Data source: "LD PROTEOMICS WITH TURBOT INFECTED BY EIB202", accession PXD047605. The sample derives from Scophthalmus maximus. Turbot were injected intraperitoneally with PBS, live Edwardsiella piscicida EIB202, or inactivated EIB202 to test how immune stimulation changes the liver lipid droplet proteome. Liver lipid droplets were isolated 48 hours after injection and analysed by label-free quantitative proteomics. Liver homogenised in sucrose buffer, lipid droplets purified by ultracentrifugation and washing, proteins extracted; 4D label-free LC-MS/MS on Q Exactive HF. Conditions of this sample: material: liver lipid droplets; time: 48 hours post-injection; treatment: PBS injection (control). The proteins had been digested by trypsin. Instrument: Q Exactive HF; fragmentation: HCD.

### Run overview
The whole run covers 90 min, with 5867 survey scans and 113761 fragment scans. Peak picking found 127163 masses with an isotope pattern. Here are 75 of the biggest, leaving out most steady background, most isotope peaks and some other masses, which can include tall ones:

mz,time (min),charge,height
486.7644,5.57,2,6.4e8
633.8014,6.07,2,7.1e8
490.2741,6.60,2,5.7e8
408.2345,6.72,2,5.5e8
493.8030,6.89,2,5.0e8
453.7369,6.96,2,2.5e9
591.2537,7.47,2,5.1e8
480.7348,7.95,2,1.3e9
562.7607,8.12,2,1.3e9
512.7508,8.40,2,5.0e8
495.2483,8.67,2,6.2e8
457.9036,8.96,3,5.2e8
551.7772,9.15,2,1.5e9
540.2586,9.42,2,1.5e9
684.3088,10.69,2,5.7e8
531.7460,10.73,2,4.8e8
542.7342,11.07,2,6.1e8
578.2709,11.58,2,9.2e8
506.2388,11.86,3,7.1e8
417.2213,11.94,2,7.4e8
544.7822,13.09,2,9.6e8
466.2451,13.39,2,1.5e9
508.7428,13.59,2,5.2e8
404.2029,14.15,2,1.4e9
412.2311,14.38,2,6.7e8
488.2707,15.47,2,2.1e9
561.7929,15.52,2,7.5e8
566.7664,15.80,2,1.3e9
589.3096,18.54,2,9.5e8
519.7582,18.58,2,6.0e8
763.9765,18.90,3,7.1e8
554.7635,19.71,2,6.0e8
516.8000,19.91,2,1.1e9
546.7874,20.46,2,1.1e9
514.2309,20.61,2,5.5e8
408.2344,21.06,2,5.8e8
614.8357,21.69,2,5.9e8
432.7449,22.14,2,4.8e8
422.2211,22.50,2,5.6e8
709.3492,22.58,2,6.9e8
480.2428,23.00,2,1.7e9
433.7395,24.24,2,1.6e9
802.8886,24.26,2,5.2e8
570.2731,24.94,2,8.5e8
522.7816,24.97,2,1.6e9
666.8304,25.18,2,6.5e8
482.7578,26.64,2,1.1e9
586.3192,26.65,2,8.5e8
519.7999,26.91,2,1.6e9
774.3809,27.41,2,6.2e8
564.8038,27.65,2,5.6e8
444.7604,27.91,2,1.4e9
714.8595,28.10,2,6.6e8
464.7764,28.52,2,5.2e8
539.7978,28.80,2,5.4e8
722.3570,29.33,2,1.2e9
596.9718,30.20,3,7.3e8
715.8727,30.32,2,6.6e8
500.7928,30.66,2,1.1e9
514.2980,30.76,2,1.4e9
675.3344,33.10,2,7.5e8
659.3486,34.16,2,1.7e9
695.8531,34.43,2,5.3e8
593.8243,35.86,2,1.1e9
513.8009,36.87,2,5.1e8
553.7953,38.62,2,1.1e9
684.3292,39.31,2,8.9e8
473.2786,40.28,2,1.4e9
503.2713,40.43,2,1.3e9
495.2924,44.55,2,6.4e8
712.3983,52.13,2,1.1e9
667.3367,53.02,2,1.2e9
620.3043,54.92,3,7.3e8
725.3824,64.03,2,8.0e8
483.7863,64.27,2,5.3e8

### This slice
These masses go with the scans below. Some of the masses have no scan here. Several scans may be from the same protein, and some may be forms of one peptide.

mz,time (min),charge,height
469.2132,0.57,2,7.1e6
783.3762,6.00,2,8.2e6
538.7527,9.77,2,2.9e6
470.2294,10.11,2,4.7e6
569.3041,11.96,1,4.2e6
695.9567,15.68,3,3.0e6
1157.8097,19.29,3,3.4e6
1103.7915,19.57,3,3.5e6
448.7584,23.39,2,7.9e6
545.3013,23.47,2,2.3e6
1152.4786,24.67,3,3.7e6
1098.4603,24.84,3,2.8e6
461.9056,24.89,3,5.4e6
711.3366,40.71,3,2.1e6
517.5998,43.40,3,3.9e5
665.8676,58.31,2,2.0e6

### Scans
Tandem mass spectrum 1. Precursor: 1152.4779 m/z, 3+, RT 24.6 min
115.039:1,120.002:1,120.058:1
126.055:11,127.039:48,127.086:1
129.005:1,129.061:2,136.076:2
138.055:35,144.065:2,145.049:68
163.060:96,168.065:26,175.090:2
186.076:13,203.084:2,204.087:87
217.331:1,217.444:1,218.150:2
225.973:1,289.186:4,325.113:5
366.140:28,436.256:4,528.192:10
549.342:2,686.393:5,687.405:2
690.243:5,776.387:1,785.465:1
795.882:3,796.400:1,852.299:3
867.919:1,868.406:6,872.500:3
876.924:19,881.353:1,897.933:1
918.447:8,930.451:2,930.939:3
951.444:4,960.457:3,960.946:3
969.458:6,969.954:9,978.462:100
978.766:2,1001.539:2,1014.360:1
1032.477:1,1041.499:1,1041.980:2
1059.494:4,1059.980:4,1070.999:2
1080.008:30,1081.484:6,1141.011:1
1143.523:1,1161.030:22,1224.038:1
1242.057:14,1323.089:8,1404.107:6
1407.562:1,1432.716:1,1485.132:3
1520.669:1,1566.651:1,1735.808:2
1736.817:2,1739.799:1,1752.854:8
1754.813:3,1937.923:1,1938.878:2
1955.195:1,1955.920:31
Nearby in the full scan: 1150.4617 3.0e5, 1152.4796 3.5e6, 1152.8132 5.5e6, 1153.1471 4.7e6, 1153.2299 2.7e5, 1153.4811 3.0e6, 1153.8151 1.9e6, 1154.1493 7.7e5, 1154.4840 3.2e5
Peak assignments: 218.150 [y2], 289.186 [y3], 436.256 [y4], 549.342 [y5], 686.393 [y6], 785.465 [y7], 872.500 [y8], 1001.539 [y9], 203.084 [b2], 881.353 [b8], 175.090 [a2], 138.055 [ox HexNAc fragment], 144.065 [ox HexNAc fragment], 168.065 [ox HexNAc-2H2O], 186.076 [ox HexNAc-H2O], 204.087 [ox HexNAc], 366.140 [ox HexHexNAc], 528.192 [ox Hex2HexNAc], 876.924 [Y0²⁺], 978.462 [Y1²⁺], 1080.008 [Y2²⁺], 1161.030 [Y3²⁺], 1242.057 [Y4²⁺], 1323.089 [Y5²⁺], 1752.854 [Y0], 1955.920 [Y1], 136.076 [Y immonium]
Proposed peptide: AMYSANN[Glycan:HexNAc2Hex8]ESVHLFAAK (0.90)

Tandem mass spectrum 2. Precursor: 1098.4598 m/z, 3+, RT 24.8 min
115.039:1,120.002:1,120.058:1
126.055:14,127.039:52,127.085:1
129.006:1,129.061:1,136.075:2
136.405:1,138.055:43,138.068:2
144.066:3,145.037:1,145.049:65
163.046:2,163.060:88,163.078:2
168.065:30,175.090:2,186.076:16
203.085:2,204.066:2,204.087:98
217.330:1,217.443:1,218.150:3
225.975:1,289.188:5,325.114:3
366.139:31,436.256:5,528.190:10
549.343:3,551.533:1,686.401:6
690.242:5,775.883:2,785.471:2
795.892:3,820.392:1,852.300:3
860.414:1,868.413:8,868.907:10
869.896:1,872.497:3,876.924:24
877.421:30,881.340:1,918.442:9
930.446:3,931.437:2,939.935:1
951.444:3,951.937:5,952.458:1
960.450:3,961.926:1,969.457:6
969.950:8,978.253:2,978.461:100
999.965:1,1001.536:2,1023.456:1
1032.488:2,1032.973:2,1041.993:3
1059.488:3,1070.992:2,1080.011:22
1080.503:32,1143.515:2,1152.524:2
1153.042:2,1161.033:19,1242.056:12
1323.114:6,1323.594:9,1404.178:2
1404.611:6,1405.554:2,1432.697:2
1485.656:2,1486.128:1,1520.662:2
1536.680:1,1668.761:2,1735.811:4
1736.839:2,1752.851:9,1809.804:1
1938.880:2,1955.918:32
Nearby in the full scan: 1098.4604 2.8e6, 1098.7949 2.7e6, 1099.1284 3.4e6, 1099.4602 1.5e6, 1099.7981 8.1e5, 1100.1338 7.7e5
Peak assignments: 218.150 [y2], 289.188 [y3], 436.256 [y4], 549.343 [y5], 686.401 [y6], 785.471 [y7], 872.497 [y8], 1001.536 [y9], 775.883 [y14²⁺], 203.085 [b2], 881.340 [b8], 175.090 [a2], 138.055 [ox HexNAc fragment], 144.066 [ox HexNAc fragment], 168.065 [ox HexNAc-2H2O], 186.076 [ox HexNAc-H2O], 204.087 [ox HexNAc], 366.139 [ox HexHexNAc], 528.190 [ox Hex2HexNAc], 876.924 [Y0²⁺], 978.461 [Y1²⁺], 1080.011 [Y2²⁺], 1161.033 [Y3²⁺], 1242.056 [Y4²⁺], 1752.851 [Y0], 1955.918 [Y1], 136.075 [Y immonium], 877.421 [Y0²⁺ 13C]
Proposed peptide: AMYSANN[Glycan:HexNAc2Hex7]ESVHLFAAK (0.90)

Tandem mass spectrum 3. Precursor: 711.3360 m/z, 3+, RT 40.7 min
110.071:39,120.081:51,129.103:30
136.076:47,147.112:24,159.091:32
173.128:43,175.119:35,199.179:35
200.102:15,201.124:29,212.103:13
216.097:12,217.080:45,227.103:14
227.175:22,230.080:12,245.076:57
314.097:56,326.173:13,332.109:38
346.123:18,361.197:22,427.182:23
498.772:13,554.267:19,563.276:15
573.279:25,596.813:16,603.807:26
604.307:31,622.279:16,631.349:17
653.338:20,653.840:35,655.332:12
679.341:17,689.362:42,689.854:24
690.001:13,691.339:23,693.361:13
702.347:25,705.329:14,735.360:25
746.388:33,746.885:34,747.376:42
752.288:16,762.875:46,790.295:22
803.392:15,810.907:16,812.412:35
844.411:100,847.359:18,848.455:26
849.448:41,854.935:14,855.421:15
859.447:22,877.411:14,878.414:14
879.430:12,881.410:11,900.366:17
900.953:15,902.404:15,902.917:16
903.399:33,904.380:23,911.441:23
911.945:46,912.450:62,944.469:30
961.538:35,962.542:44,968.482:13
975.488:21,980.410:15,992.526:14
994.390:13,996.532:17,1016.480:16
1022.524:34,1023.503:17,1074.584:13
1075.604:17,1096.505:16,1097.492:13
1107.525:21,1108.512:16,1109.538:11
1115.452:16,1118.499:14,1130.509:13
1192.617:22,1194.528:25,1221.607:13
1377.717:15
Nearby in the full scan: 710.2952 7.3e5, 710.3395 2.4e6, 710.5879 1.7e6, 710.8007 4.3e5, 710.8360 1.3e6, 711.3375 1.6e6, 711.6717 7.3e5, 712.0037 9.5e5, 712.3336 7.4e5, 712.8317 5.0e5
Peak assignments: 175.119 [y1], 631.349 [y5], 746.388 [y6], 859.447 [y7], 1022.524 [y8], 1192.617 [y10], 596.813 [y10²⁺], 1377.717 [y12], 689.362 [y12²⁺], 762.875 [y13²⁺], 844.411 [y14²⁺], 900.953 [y15²⁺], 944.469 [y16²⁺], 245.076 [b2], 332.109 [b3], 812.412 [y14-CH4SO²⁺], 314.097 [b3-H2O], 427.182 [b4-H2O], 217.080 [a2], 690.001 [p-CH4SO³⁺], 705.329 [p-H2O³⁺], 136.076 [Y immonium]
Proposed peptide: DESIYM[Oxidation]GQGLYLDVNKDR (0.99)

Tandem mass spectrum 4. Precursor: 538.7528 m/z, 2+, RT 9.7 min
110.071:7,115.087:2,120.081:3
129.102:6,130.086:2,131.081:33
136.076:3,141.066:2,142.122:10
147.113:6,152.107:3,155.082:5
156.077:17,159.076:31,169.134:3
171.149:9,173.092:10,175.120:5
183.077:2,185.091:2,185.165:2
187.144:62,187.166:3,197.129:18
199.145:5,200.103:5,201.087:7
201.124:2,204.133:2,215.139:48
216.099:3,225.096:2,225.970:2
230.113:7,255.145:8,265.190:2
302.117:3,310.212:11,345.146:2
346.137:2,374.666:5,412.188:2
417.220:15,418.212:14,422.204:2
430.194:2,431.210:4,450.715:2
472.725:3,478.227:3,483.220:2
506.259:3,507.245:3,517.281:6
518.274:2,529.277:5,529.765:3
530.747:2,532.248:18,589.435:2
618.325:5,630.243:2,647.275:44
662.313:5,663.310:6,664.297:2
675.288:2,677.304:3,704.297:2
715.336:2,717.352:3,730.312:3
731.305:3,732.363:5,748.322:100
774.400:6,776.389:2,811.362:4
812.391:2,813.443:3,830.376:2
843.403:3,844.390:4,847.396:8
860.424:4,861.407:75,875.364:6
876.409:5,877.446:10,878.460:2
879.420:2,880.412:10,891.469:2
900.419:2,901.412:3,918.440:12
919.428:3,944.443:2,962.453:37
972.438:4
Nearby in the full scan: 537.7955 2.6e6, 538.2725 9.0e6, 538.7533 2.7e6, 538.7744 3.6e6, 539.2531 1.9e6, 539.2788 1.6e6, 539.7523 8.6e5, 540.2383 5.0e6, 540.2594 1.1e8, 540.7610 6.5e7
Peak assignments: 156.077 [y1], 255.145 [y2], 418.212 [y3], 517.281 [y4], 618.325 [y5], 732.363 [y6], 847.396 [y7], 918.440 [y8], 159.076 [b2], 230.113 [b3], 715.336 [y6-NH3], 830.376 [y7-NH3], 900.419 [y8-H2O], 901.412 [y8-NH3], 450.715 [y8-H2O²⁺], 972.438 [y9-NH3], 141.066 [b2-H2O], 131.081 [a2], 430.194 [int(DNTV)], 478.227 [int(NTVY)], 110.071 [H immonium], 136.076 [Y immonium]
Proposed peptide: SAADNTVYVH (0.99)

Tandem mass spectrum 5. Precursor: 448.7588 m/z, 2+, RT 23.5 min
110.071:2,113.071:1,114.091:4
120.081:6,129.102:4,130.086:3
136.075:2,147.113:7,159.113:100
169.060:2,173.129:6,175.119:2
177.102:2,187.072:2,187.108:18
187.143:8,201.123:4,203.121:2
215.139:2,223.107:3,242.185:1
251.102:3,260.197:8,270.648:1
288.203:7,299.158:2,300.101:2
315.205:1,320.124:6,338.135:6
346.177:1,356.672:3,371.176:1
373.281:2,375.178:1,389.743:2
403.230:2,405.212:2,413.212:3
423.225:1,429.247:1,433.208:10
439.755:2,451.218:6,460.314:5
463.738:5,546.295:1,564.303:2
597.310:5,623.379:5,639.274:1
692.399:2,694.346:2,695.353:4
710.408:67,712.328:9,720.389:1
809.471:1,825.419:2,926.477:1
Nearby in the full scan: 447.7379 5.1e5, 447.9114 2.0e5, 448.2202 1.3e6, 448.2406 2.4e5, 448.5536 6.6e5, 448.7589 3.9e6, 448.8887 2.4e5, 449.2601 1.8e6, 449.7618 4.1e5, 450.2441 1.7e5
Peak assignments: 147.113 [y1], 260.197 [y2], 373.281 [y3], 460.314 [y4], 623.379 [y5], 710.408 [y6], 809.471 [y7], 187.108 [b2], 129.102 [y1-H2O], 130.086 [y1-NH3], 242.185 [y2-H2O], 692.399 [y6-H2O], 159.113 [a2], 439.755 [p-H2O²⁺], 173.129 [int(SI-CO)], 201.123 [int(SI)], 223.107 [int(SY-CO)], 251.102 [int(SY)], 320.124 [int(SYS-H2O)], 338.135 [int(SYS)], 451.218 [int(SYSI)], 136.075 [Y immonium]
Proposed peptide: SVSYSIIK (0.99)

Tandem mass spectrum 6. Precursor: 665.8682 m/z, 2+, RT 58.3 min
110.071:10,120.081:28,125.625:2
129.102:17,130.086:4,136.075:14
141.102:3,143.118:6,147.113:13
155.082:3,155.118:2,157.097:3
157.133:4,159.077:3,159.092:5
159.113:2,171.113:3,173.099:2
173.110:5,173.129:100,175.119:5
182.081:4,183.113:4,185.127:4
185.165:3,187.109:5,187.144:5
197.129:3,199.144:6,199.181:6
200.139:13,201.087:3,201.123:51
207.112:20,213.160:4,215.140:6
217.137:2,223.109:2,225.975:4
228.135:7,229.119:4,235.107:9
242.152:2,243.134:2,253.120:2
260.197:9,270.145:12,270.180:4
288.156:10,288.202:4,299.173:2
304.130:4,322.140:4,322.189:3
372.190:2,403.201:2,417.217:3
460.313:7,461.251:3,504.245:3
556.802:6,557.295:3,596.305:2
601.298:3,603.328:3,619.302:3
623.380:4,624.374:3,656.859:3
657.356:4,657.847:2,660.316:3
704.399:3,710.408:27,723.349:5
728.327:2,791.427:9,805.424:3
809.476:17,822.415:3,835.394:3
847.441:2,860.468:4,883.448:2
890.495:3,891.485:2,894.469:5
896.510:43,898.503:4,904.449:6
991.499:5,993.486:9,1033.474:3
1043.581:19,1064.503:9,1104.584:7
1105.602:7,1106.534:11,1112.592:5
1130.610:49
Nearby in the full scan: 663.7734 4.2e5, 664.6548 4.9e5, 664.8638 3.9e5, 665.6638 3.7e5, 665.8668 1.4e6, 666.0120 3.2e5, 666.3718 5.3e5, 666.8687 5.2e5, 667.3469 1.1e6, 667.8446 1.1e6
Compared with scan 5, the neutral mass is about 434.22 Da heavier. Shared peaks include that scan's y1, y2, y4, y5, y6 and y7.
Peak assignments: 147.113 [y1], 260.197 [y2], 460.313 [y4], 623.380 [y5], 710.408 [y6], 809.476 [y7], 896.510 [y8], 1043.581 [y9], 1130.610 [y10], 201.123 [b2], 288.156 [b3], 129.102 [y1-H2O], 130.086 [y1-NH3], 1112.592 [y10-H2O], 556.802 [y10-H2O²⁺], 557.295 [y10-NH3²⁺], 183.113 [b2-H2O], 270.145 [b3-H2O], 417.217 [b4-H2O], 504.245 [b5-H2O], 173.129 [a2], 656.859 [p-H2O²⁺], 657.356 [p-NH3²⁺], 159.113 [int(SV-CO)], 187.109 [int(SV)], 207.112 [int(SF-CO)], 235.107 [int(SF)], 304.130 [int(SFS-H2O)], 322.140 [int(SFS)], 120.081 [F immonium], 136.075 [Y immonium]
Proposed peptide: SLSFSVSYSIIK (0.99)

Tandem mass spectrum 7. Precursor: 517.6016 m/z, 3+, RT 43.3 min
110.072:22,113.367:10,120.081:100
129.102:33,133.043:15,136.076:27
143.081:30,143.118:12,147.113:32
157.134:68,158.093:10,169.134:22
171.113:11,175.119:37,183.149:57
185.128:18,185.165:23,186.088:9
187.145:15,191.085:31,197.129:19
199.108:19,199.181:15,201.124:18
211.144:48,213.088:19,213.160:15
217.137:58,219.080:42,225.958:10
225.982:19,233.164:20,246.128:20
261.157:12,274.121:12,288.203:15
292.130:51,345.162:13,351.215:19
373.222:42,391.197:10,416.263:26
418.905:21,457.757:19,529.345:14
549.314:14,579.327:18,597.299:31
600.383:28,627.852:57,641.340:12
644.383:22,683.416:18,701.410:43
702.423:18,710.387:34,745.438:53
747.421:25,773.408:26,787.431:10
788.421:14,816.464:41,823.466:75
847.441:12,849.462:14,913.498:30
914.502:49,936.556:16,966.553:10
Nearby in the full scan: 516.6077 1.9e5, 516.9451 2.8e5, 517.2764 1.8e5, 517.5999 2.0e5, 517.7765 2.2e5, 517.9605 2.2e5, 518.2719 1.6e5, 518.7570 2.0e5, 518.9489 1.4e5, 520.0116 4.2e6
Peak assignments: 175.119 [y1], 288.203 [y2], 416.263 [y3], 529.345 [y4], 600.383 [y5], 747.421 [y6], 185.128 [b2], 345.162 [b3], 158.093 [y1-NH3], 683.416 [y6-CH4SO], 157.134 [a2], 133.043 [C(cam) immonium]
Proposed peptide: AIC[Carbamidomethyl]LM[Oxidation]AQM[Oxidation]ALQIR (0.90)

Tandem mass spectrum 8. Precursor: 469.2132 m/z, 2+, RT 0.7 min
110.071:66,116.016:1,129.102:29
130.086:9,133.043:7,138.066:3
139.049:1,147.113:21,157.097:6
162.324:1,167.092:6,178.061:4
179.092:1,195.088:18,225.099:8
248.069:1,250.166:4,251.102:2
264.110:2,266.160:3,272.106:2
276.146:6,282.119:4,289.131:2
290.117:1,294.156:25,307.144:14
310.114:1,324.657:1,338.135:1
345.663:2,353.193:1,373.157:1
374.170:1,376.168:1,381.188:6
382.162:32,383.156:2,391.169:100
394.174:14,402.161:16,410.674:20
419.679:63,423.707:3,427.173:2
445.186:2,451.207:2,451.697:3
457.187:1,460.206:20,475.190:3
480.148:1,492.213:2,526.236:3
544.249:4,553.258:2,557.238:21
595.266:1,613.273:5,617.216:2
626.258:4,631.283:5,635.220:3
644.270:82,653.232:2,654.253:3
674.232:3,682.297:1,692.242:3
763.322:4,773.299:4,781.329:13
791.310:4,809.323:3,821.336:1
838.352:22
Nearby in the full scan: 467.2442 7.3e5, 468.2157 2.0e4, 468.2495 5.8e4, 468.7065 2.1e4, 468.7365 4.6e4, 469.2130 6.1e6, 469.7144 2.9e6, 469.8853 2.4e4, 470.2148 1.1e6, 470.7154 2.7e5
Peak assignments: 147.113 [y1], 307.144 [y2], 394.174 [y3], 557.238 [y4], 644.270 [y5], 781.329 [y6], 391.169 [y6²⁺], 838.352 [y7], 419.679 [y7²⁺], 157.097 [b2], 294.156 [b3], 381.188 [b4], 544.249 [b5], 631.283 [b6], 791.310 [b7], 130.086 [y1-NH3], 289.131 [y2-H2O], 290.117 [y2-NH3], 376.168 [y3-H2O], 626.258 [y5-H2O], 763.322 [y6-H2O], 382.162 [y6-H2O²⁺], 410.674 [y7-H2O²⁺], 276.146 [b3-H2O], 526.236 [b5-H2O], 613.273 [b6-H2O], 773.299 [b7-H2O], 129.102 [a2], 266.160 [a3], 353.193 [a4], 460.206 [p-H2O²⁺], 167.092 [int(GH-CO)], 195.088 [int(GH)], 225.099 [int(HS)], 248.069 [int(SC[Carbamidomethyl])], 251.102 [int(SY)], 264.110 [int(GHS-H2O)], 282.119 [int(GHS)], 338.135 [int(SYS)], 475.190 [int(HSYS)], 110.071 [H immonium], 133.043 [C(cam) immonium]
Proposed peptide: VGHSYSC[Carbamidomethyl]K (0.99)

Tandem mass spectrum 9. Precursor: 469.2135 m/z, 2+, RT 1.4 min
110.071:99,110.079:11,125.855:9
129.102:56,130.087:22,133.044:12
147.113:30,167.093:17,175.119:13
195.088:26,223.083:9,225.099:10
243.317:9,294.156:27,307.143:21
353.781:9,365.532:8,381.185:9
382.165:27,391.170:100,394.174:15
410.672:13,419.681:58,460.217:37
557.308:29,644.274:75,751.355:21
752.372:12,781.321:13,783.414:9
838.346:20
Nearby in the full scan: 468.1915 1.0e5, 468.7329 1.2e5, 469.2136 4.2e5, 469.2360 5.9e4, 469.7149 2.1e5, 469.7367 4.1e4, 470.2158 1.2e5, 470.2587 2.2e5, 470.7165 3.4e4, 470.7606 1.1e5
Same precursor as scan 8. Recurring here: that scan's y1, y2, y3, y5, y6, y6²⁺, y7 and y7²⁺.
Peak assignments: 147.113 [y1], 307.143 [y2], 394.174 [y3], 644.274 [y5], 781.321 [y6], 391.170 [y6²⁺], 838.346 [y7], 419.681 [y7²⁺], 294.156 [b3], 381.185 [b4], 130.087 [y1-NH3], 382.165 [y6-H2O²⁺], 410.672 [y7-H2O²⁺], 129.102 [a2], 460.217 [p-H2O²⁺], 167.093 [int(GH-CO)], 195.088 [int(GH)], 225.099 [int(HS)], 110.071 [H immonium], 133.044 [C(cam) immonium]
Proposed peptide: VGHSYSC[Carbamidomethyl]K (0.99)

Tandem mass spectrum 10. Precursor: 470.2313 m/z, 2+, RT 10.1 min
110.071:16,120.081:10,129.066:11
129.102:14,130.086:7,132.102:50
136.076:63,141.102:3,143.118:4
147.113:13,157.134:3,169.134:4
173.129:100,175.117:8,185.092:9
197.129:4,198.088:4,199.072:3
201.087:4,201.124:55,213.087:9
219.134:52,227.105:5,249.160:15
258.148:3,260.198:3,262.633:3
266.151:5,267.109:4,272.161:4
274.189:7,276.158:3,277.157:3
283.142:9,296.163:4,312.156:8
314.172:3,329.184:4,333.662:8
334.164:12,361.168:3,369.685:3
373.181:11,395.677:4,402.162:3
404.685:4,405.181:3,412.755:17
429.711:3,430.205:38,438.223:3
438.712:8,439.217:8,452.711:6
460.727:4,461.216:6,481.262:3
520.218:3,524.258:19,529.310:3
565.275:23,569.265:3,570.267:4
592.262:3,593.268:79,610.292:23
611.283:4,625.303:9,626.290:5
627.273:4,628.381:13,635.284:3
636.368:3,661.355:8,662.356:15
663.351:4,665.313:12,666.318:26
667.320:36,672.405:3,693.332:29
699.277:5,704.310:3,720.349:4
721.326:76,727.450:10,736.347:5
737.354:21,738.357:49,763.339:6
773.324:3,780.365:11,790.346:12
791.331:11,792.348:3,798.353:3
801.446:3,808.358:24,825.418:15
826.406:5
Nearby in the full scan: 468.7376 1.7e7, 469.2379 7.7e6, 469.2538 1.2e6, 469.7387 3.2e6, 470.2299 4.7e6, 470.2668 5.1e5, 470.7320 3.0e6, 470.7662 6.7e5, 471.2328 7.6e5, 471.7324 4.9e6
Peak assignments: 132.102 [y1], 219.134 [y2], 373.181 [b3], 430.205 [b4], 593.268 [b5], 721.326 [b6], 361.168 [b6²⁺], 808.358 [b7], 404.685 [b7²⁺], 201.124 [y2-H2O], 329.184 [y3-H2O], 790.346 [b7-H2O], 791.331 [b7-NH3], 395.677 [b7-H2O²⁺], 565.275 [a5], 693.332 [a6], 780.365 [a7], 136.076 [Y immonium]
Proposed peptide: RTDGYQSL (0.95)
Likely also present: SLAPEYEK/2 at m/z 468.74, with 147.113 [y1], 272.161 [b3], 276.158 [y2], 439.217 [y3], 665.313 [y5], 736.347 [y6]

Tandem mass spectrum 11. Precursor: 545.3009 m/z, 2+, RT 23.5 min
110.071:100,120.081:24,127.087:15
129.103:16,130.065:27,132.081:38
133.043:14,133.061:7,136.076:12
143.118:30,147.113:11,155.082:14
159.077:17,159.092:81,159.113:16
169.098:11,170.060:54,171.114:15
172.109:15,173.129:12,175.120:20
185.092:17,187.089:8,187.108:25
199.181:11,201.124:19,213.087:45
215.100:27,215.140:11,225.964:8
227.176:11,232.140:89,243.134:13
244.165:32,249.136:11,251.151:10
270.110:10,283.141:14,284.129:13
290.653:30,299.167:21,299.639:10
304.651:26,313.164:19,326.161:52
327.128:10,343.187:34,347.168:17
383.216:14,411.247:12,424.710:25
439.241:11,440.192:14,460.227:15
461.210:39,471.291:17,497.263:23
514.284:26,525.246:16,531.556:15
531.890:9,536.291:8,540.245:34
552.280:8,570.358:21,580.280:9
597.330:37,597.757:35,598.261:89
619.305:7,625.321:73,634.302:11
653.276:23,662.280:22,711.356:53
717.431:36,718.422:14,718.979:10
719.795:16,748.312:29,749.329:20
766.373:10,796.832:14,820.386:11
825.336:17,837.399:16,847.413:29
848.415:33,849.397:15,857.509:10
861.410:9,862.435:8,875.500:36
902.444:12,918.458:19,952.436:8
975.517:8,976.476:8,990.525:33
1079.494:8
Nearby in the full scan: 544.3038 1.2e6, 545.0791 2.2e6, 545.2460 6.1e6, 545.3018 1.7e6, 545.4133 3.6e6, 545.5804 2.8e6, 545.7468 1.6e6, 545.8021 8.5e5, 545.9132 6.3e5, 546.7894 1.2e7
Peak assignments: 147.113 [y1], 244.165 [y2], 471.291 [y4], 570.358 [y5], 717.431 [y6], 875.500 [y8], 990.525 [y9], 215.100 [b2], 619.305 [b6], 129.103 [y1-H2O], 187.108 [a2], 536.291 [p-H2O²⁺], 120.081 [F immonium]
Proposed peptide: VN[Deamidated]GTFVVQPK (0.90)

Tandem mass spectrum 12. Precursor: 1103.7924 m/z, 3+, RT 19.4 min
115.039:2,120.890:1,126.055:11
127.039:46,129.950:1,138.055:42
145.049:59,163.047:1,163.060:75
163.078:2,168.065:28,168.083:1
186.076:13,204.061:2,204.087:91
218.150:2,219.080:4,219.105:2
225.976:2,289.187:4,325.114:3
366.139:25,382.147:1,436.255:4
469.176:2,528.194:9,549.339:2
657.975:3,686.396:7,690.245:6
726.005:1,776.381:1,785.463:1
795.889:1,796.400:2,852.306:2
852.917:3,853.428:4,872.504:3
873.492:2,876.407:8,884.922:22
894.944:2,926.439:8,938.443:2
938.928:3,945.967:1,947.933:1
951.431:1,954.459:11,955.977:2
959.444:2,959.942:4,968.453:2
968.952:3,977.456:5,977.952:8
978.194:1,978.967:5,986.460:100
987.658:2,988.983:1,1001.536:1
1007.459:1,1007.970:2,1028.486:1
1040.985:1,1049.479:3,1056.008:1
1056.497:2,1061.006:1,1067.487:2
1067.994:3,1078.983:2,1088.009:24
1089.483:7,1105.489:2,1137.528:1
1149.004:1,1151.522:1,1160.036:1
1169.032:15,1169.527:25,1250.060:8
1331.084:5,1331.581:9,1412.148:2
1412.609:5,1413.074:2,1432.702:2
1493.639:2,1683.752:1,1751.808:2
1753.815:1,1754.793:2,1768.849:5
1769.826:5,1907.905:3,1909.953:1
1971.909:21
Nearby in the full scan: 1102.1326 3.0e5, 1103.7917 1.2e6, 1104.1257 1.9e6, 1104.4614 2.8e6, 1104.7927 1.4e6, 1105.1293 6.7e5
Peak assignments: 218.150 [y2], 289.187 [y3], 436.255 [y4], 549.339 [y5], 686.396 [y6], 785.463 [y7], 872.504 [y8], 1001.536 [y9], 219.080 [b2], 382.147 [b3], 469.176 [b4], 138.055 [ox HexNAc fragment], 168.065 [ox HexNAc-2H2O], 186.076 [ox HexNAc-H2O], 204.087 [ox HexNAc], 366.139 [ox HexHexNAc], 528.194 [ox Hex2HexNAc], 657.975 [Y1³⁺], 884.922 [Y0²⁺], 986.460 [Y1²⁺], 1088.009 [Y2²⁺], 1169.032 [Y3²⁺], 1250.060 [Y4²⁺], 1331.084 [Y5²⁺], 1768.849 [Y0], 1971.909 [Y1], 1169.527 [Y3²⁺ 13C], 1331.581 [Y5²⁺ 13C]
Proposed peptide: AM[Oxidation]YSANN[Glycan:HexNAc2Hex7]ESVHLFAAK (0.90)

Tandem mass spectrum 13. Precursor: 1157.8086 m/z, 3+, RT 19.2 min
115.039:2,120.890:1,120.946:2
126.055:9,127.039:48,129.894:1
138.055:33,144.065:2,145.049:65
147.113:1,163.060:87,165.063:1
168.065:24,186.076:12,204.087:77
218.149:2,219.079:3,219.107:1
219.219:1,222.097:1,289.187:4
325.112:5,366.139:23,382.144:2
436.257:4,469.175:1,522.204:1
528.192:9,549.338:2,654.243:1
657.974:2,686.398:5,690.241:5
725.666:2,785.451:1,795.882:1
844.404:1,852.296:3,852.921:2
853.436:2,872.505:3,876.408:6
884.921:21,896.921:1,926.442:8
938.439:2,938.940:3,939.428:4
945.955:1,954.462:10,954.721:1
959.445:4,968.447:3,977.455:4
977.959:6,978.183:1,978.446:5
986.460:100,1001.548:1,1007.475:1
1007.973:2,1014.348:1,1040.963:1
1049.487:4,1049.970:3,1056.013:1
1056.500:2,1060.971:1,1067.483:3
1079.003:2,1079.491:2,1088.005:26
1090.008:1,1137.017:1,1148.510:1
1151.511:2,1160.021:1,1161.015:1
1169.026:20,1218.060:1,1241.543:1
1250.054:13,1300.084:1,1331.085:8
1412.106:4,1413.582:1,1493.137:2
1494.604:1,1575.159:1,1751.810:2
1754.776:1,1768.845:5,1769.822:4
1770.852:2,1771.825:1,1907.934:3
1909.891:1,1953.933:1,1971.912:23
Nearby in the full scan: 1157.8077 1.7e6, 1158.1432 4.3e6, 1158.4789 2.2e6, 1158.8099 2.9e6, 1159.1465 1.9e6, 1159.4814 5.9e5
Peak assignments: 147.113 [y1], 218.149 [y2], 289.187 [y3], 436.257 [y4], 549.338 [y5], 686.398 [y6], 872.505 [y8], 1001.548 [y9], 219.079 [b2], 382.144 [b3], 469.175 [b4], 522.204 [b5-H2O], 138.055 [ox HexNAc fragment], 144.065 [ox HexNAc fragment], 168.065 [ox HexNAc-2H2O], 186.076 [ox HexNAc-H2O], 204.087 [ox HexNAc], 366.139 [ox HexHexNAc], 528.192 [ox Hex2HexNAc], 657.974 [Y1³⁺], 725.666 [Y2³⁺], 884.921 [Y0²⁺], 986.460 [Y1²⁺], 1088.005 [Y2²⁺], 1169.026 [Y3²⁺], 1250.054 [Y4²⁺], 1331.085 [Y5²⁺], 1768.845 [Y0], 1971.912 [Y1]
Proposed peptide: AM[Oxidation]YSANN[Glycan:HexNAc2Hex8]ESVHLFAAK (0.90)

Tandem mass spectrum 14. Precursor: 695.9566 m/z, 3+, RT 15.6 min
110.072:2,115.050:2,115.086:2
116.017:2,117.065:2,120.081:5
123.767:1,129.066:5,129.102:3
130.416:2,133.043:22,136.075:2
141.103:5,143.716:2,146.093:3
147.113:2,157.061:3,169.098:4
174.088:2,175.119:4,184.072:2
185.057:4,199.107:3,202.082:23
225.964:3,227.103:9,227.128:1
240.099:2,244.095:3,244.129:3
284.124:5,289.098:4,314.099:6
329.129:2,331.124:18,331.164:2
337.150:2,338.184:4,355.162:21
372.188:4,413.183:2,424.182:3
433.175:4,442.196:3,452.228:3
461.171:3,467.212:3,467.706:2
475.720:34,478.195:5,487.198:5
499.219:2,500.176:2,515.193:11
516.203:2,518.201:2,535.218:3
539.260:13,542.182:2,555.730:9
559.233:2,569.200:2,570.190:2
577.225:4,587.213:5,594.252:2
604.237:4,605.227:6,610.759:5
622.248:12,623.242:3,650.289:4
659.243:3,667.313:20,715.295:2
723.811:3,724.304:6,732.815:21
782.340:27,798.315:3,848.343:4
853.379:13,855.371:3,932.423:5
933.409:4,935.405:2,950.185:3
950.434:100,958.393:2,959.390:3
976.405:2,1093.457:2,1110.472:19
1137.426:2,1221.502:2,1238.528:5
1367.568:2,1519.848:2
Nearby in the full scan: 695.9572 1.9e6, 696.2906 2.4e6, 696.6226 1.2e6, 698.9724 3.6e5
Peak assignments: 175.119 [y1], 338.184 [y2], 452.228 [y3], 539.260 [y4], 667.313 [y5], 782.340 [y6], 853.379 [y7], 950.434 [y8], 475.720 [y8²⁺], 1110.472 [y9], 555.730 [y9²⁺], 1238.528 [y10], 1367.568 [y11], 732.815 [y12²⁺], 202.082 [b2], 331.124 [b3], 478.195 [b4], 535.218 [b5], 622.248 [b6], 848.343 [b8], 976.405 [b9], 650.289 [y5-NH3], 932.423 [y8-H2O], 933.409 [y8-NH3], 467.212 [y8-NH3²⁺], 1093.457 [y9-NH3], 1221.502 [y10-NH3], 610.759 [y10-H2O²⁺], 723.811 [y12-H2O²⁺], 724.304 [y12-NH3²⁺], 184.072 [b2-H2O], 185.057 [b2-NH3], 314.099 [b3-NH3], 461.171 [b4-NH3], 604.237 [b6-H2O], 605.227 [b6-NH3], 958.393 [b9-H2O], 959.390 [b9-NH3], 174.088 [a2], 594.252 [a6], 141.103 [int(PA-CO)], 169.098 [int(PA)], 199.107 [int(PE-CO)], 227.103 [int(PE)], 244.095 [int(NE)], 284.124 [int(PAD)], 289.098 [int(QC[Carbamidomethyl])], 329.129 [int(C[Carbamidomethyl]PA)], 337.150 [int(PEQ-H2O)], 355.162 [int(PEQ)], 442.196 [int(SPEQ)], 499.219 [int(PADQS)], 515.193 [int(PEQC[Carbamidomethyl])], 120.081 [F immonium], 133.043 [C(cam) immonium], 136.075 [Y immonium]
Proposed peptide: SNEFGSPEQC[Carbamidomethyl]PADQSNYR (0.99)

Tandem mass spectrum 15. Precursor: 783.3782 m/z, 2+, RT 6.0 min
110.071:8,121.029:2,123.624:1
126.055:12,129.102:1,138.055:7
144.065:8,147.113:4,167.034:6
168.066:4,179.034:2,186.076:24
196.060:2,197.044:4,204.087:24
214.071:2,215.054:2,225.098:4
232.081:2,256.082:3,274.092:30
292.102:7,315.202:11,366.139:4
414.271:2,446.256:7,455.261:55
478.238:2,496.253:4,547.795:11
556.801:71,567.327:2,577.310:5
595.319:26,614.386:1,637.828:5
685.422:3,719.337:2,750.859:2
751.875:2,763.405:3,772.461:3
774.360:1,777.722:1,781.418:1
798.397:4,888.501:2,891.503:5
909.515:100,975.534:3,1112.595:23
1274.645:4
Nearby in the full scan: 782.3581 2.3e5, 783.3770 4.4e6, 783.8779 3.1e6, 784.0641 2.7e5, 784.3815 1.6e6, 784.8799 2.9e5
Peak assignments: 147.113 [y1], 315.202 [y3], 414.271 [y4], 614.386 [y6], 685.422 [y7], 772.461 [y8], 225.098 [b2], 496.253 [b5], 595.319 [b6], 763.405 [b8], 129.102 [y1-H2O], 478.238 [b5-H2O], 577.310 [b6-H2O], 567.327 [a6], 138.055 [ox HexNAc fragment], 144.065 [ox HexNAc fragment], 168.066 [ox HexNAc-2H2O], 186.076 [ox HexNAc-H2O], 204.087 [ox HexNAc], 274.092 [ox NeuAc-H2O], 292.102 [ox NeuAc], 366.139 [ox HexHexNAc], 455.261 [Y0²⁺], 556.801 [Y1²⁺], 909.515 [Y0], 1112.595 [Y1], 110.071 [H immonium]
Proposed peptide: HSATVVPAK, carrying O-linked sugar of composition HexNAc1Hex1NeuAc1 (+656.228 Da) at an undetermined site (0.90)

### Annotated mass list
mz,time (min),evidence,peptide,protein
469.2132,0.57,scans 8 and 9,VGHSYSC[Carbamidomethyl]K,Lysosome-associated membrane glycoprotein 2-like luminal domain-containing protein (A0A6A4TJD6)
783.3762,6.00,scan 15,HSATVVPAK with O-linked sugar of composition HexNAc1Hex1NeuAc1 (+656.228 Da); the site is not settled,Lysosome-associated membrane glycoprotein 2-like luminal domain-containing protein (A0A6A4TJD6)
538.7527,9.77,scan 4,SAADNTVYVH,Lysosome-associated membrane glycoprotein 2-like luminal domain-containing protein (A0A6A4TJD6)
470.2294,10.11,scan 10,RTDGYQSL,Lysosome-associated membrane glycoprotein 2-like luminal domain-containing protein (A0A6A4TJD6)
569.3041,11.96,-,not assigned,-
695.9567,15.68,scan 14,SNEFGSPEQC[Carbamidomethyl]PADQSNYR,Lysosome-associated membrane glycoprotein 2-like luminal domain-containing protein (A0A6A4TJD6)
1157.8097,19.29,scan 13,AM[Oxidation]YSANN[Glycan:HexNAc2Hex8]ESVHLFAAK,Lysosome-associated membrane glycoprotein 2-like luminal domain-containing protein (A0A6A4TJD6)
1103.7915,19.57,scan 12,AM[Oxidation]YSANN[Glycan:HexNAc2Hex7]ESVHLFAAK,Lysosome-associated membrane glycoprotein 2-like luminal domain-containing protein (A0A6A4TJD6)
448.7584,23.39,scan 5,SVSYSIIK,Lysosome-associated membrane glycoprotein 2-like luminal domain-containing protein (A0A6A4TJD6)
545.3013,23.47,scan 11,VN[Deamidated]GTFVVQPK,Lysosome-associated membrane glycoprotein 2-like luminal domain-containing protein (A0A6A4TJD6)
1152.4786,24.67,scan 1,AMYSANN[Glycan:HexNAc2Hex8]ESVHLFAAK,Lysosome-associated membrane glycoprotein 2-like luminal domain-containing protein (A0A6A4TJD6)
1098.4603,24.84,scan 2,AMYSANN[Glycan:HexNAc2Hex7]ESVHLFAAK,Lysosome-associated membrane glycoprotein 2-like luminal domain-containing protein (A0A6A4TJD6)
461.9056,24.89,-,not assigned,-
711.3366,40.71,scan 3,DESIYM[Oxidation]GQGLYLDVNKDR,Lysosome-associated membrane glycoprotein 2-like luminal domain-containing protein (A0A6A4TJD6)
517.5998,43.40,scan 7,AIC[Carbamidomethyl]LM[Oxidation]AQM[Oxidation]ALQIR,Lysosome-associated membrane glycoprotein 2-like luminal domain-containing protein (A0A6A4TJD6)
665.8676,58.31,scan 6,SLSFSVSYSIIK,Lysosome-associated membrane glycoprotein 2-like luminal domain-containing protein (A0A6A4TJD6)

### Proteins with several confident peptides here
- Scans 1, 2, 3, 4, 5, 6, 7, 8, 9, 10, 11, 12, 13, 14 and 15: 11 peptides of Lysosome-associated membrane glycoprotein 2-like luminal domain-containing protein (F2P81_001448, A0A6A4TJD6). These scans cover residues 102-110, 187-199, 205-214, 245-266, 270-311, 320-337 and 364-371 of its 371 residues.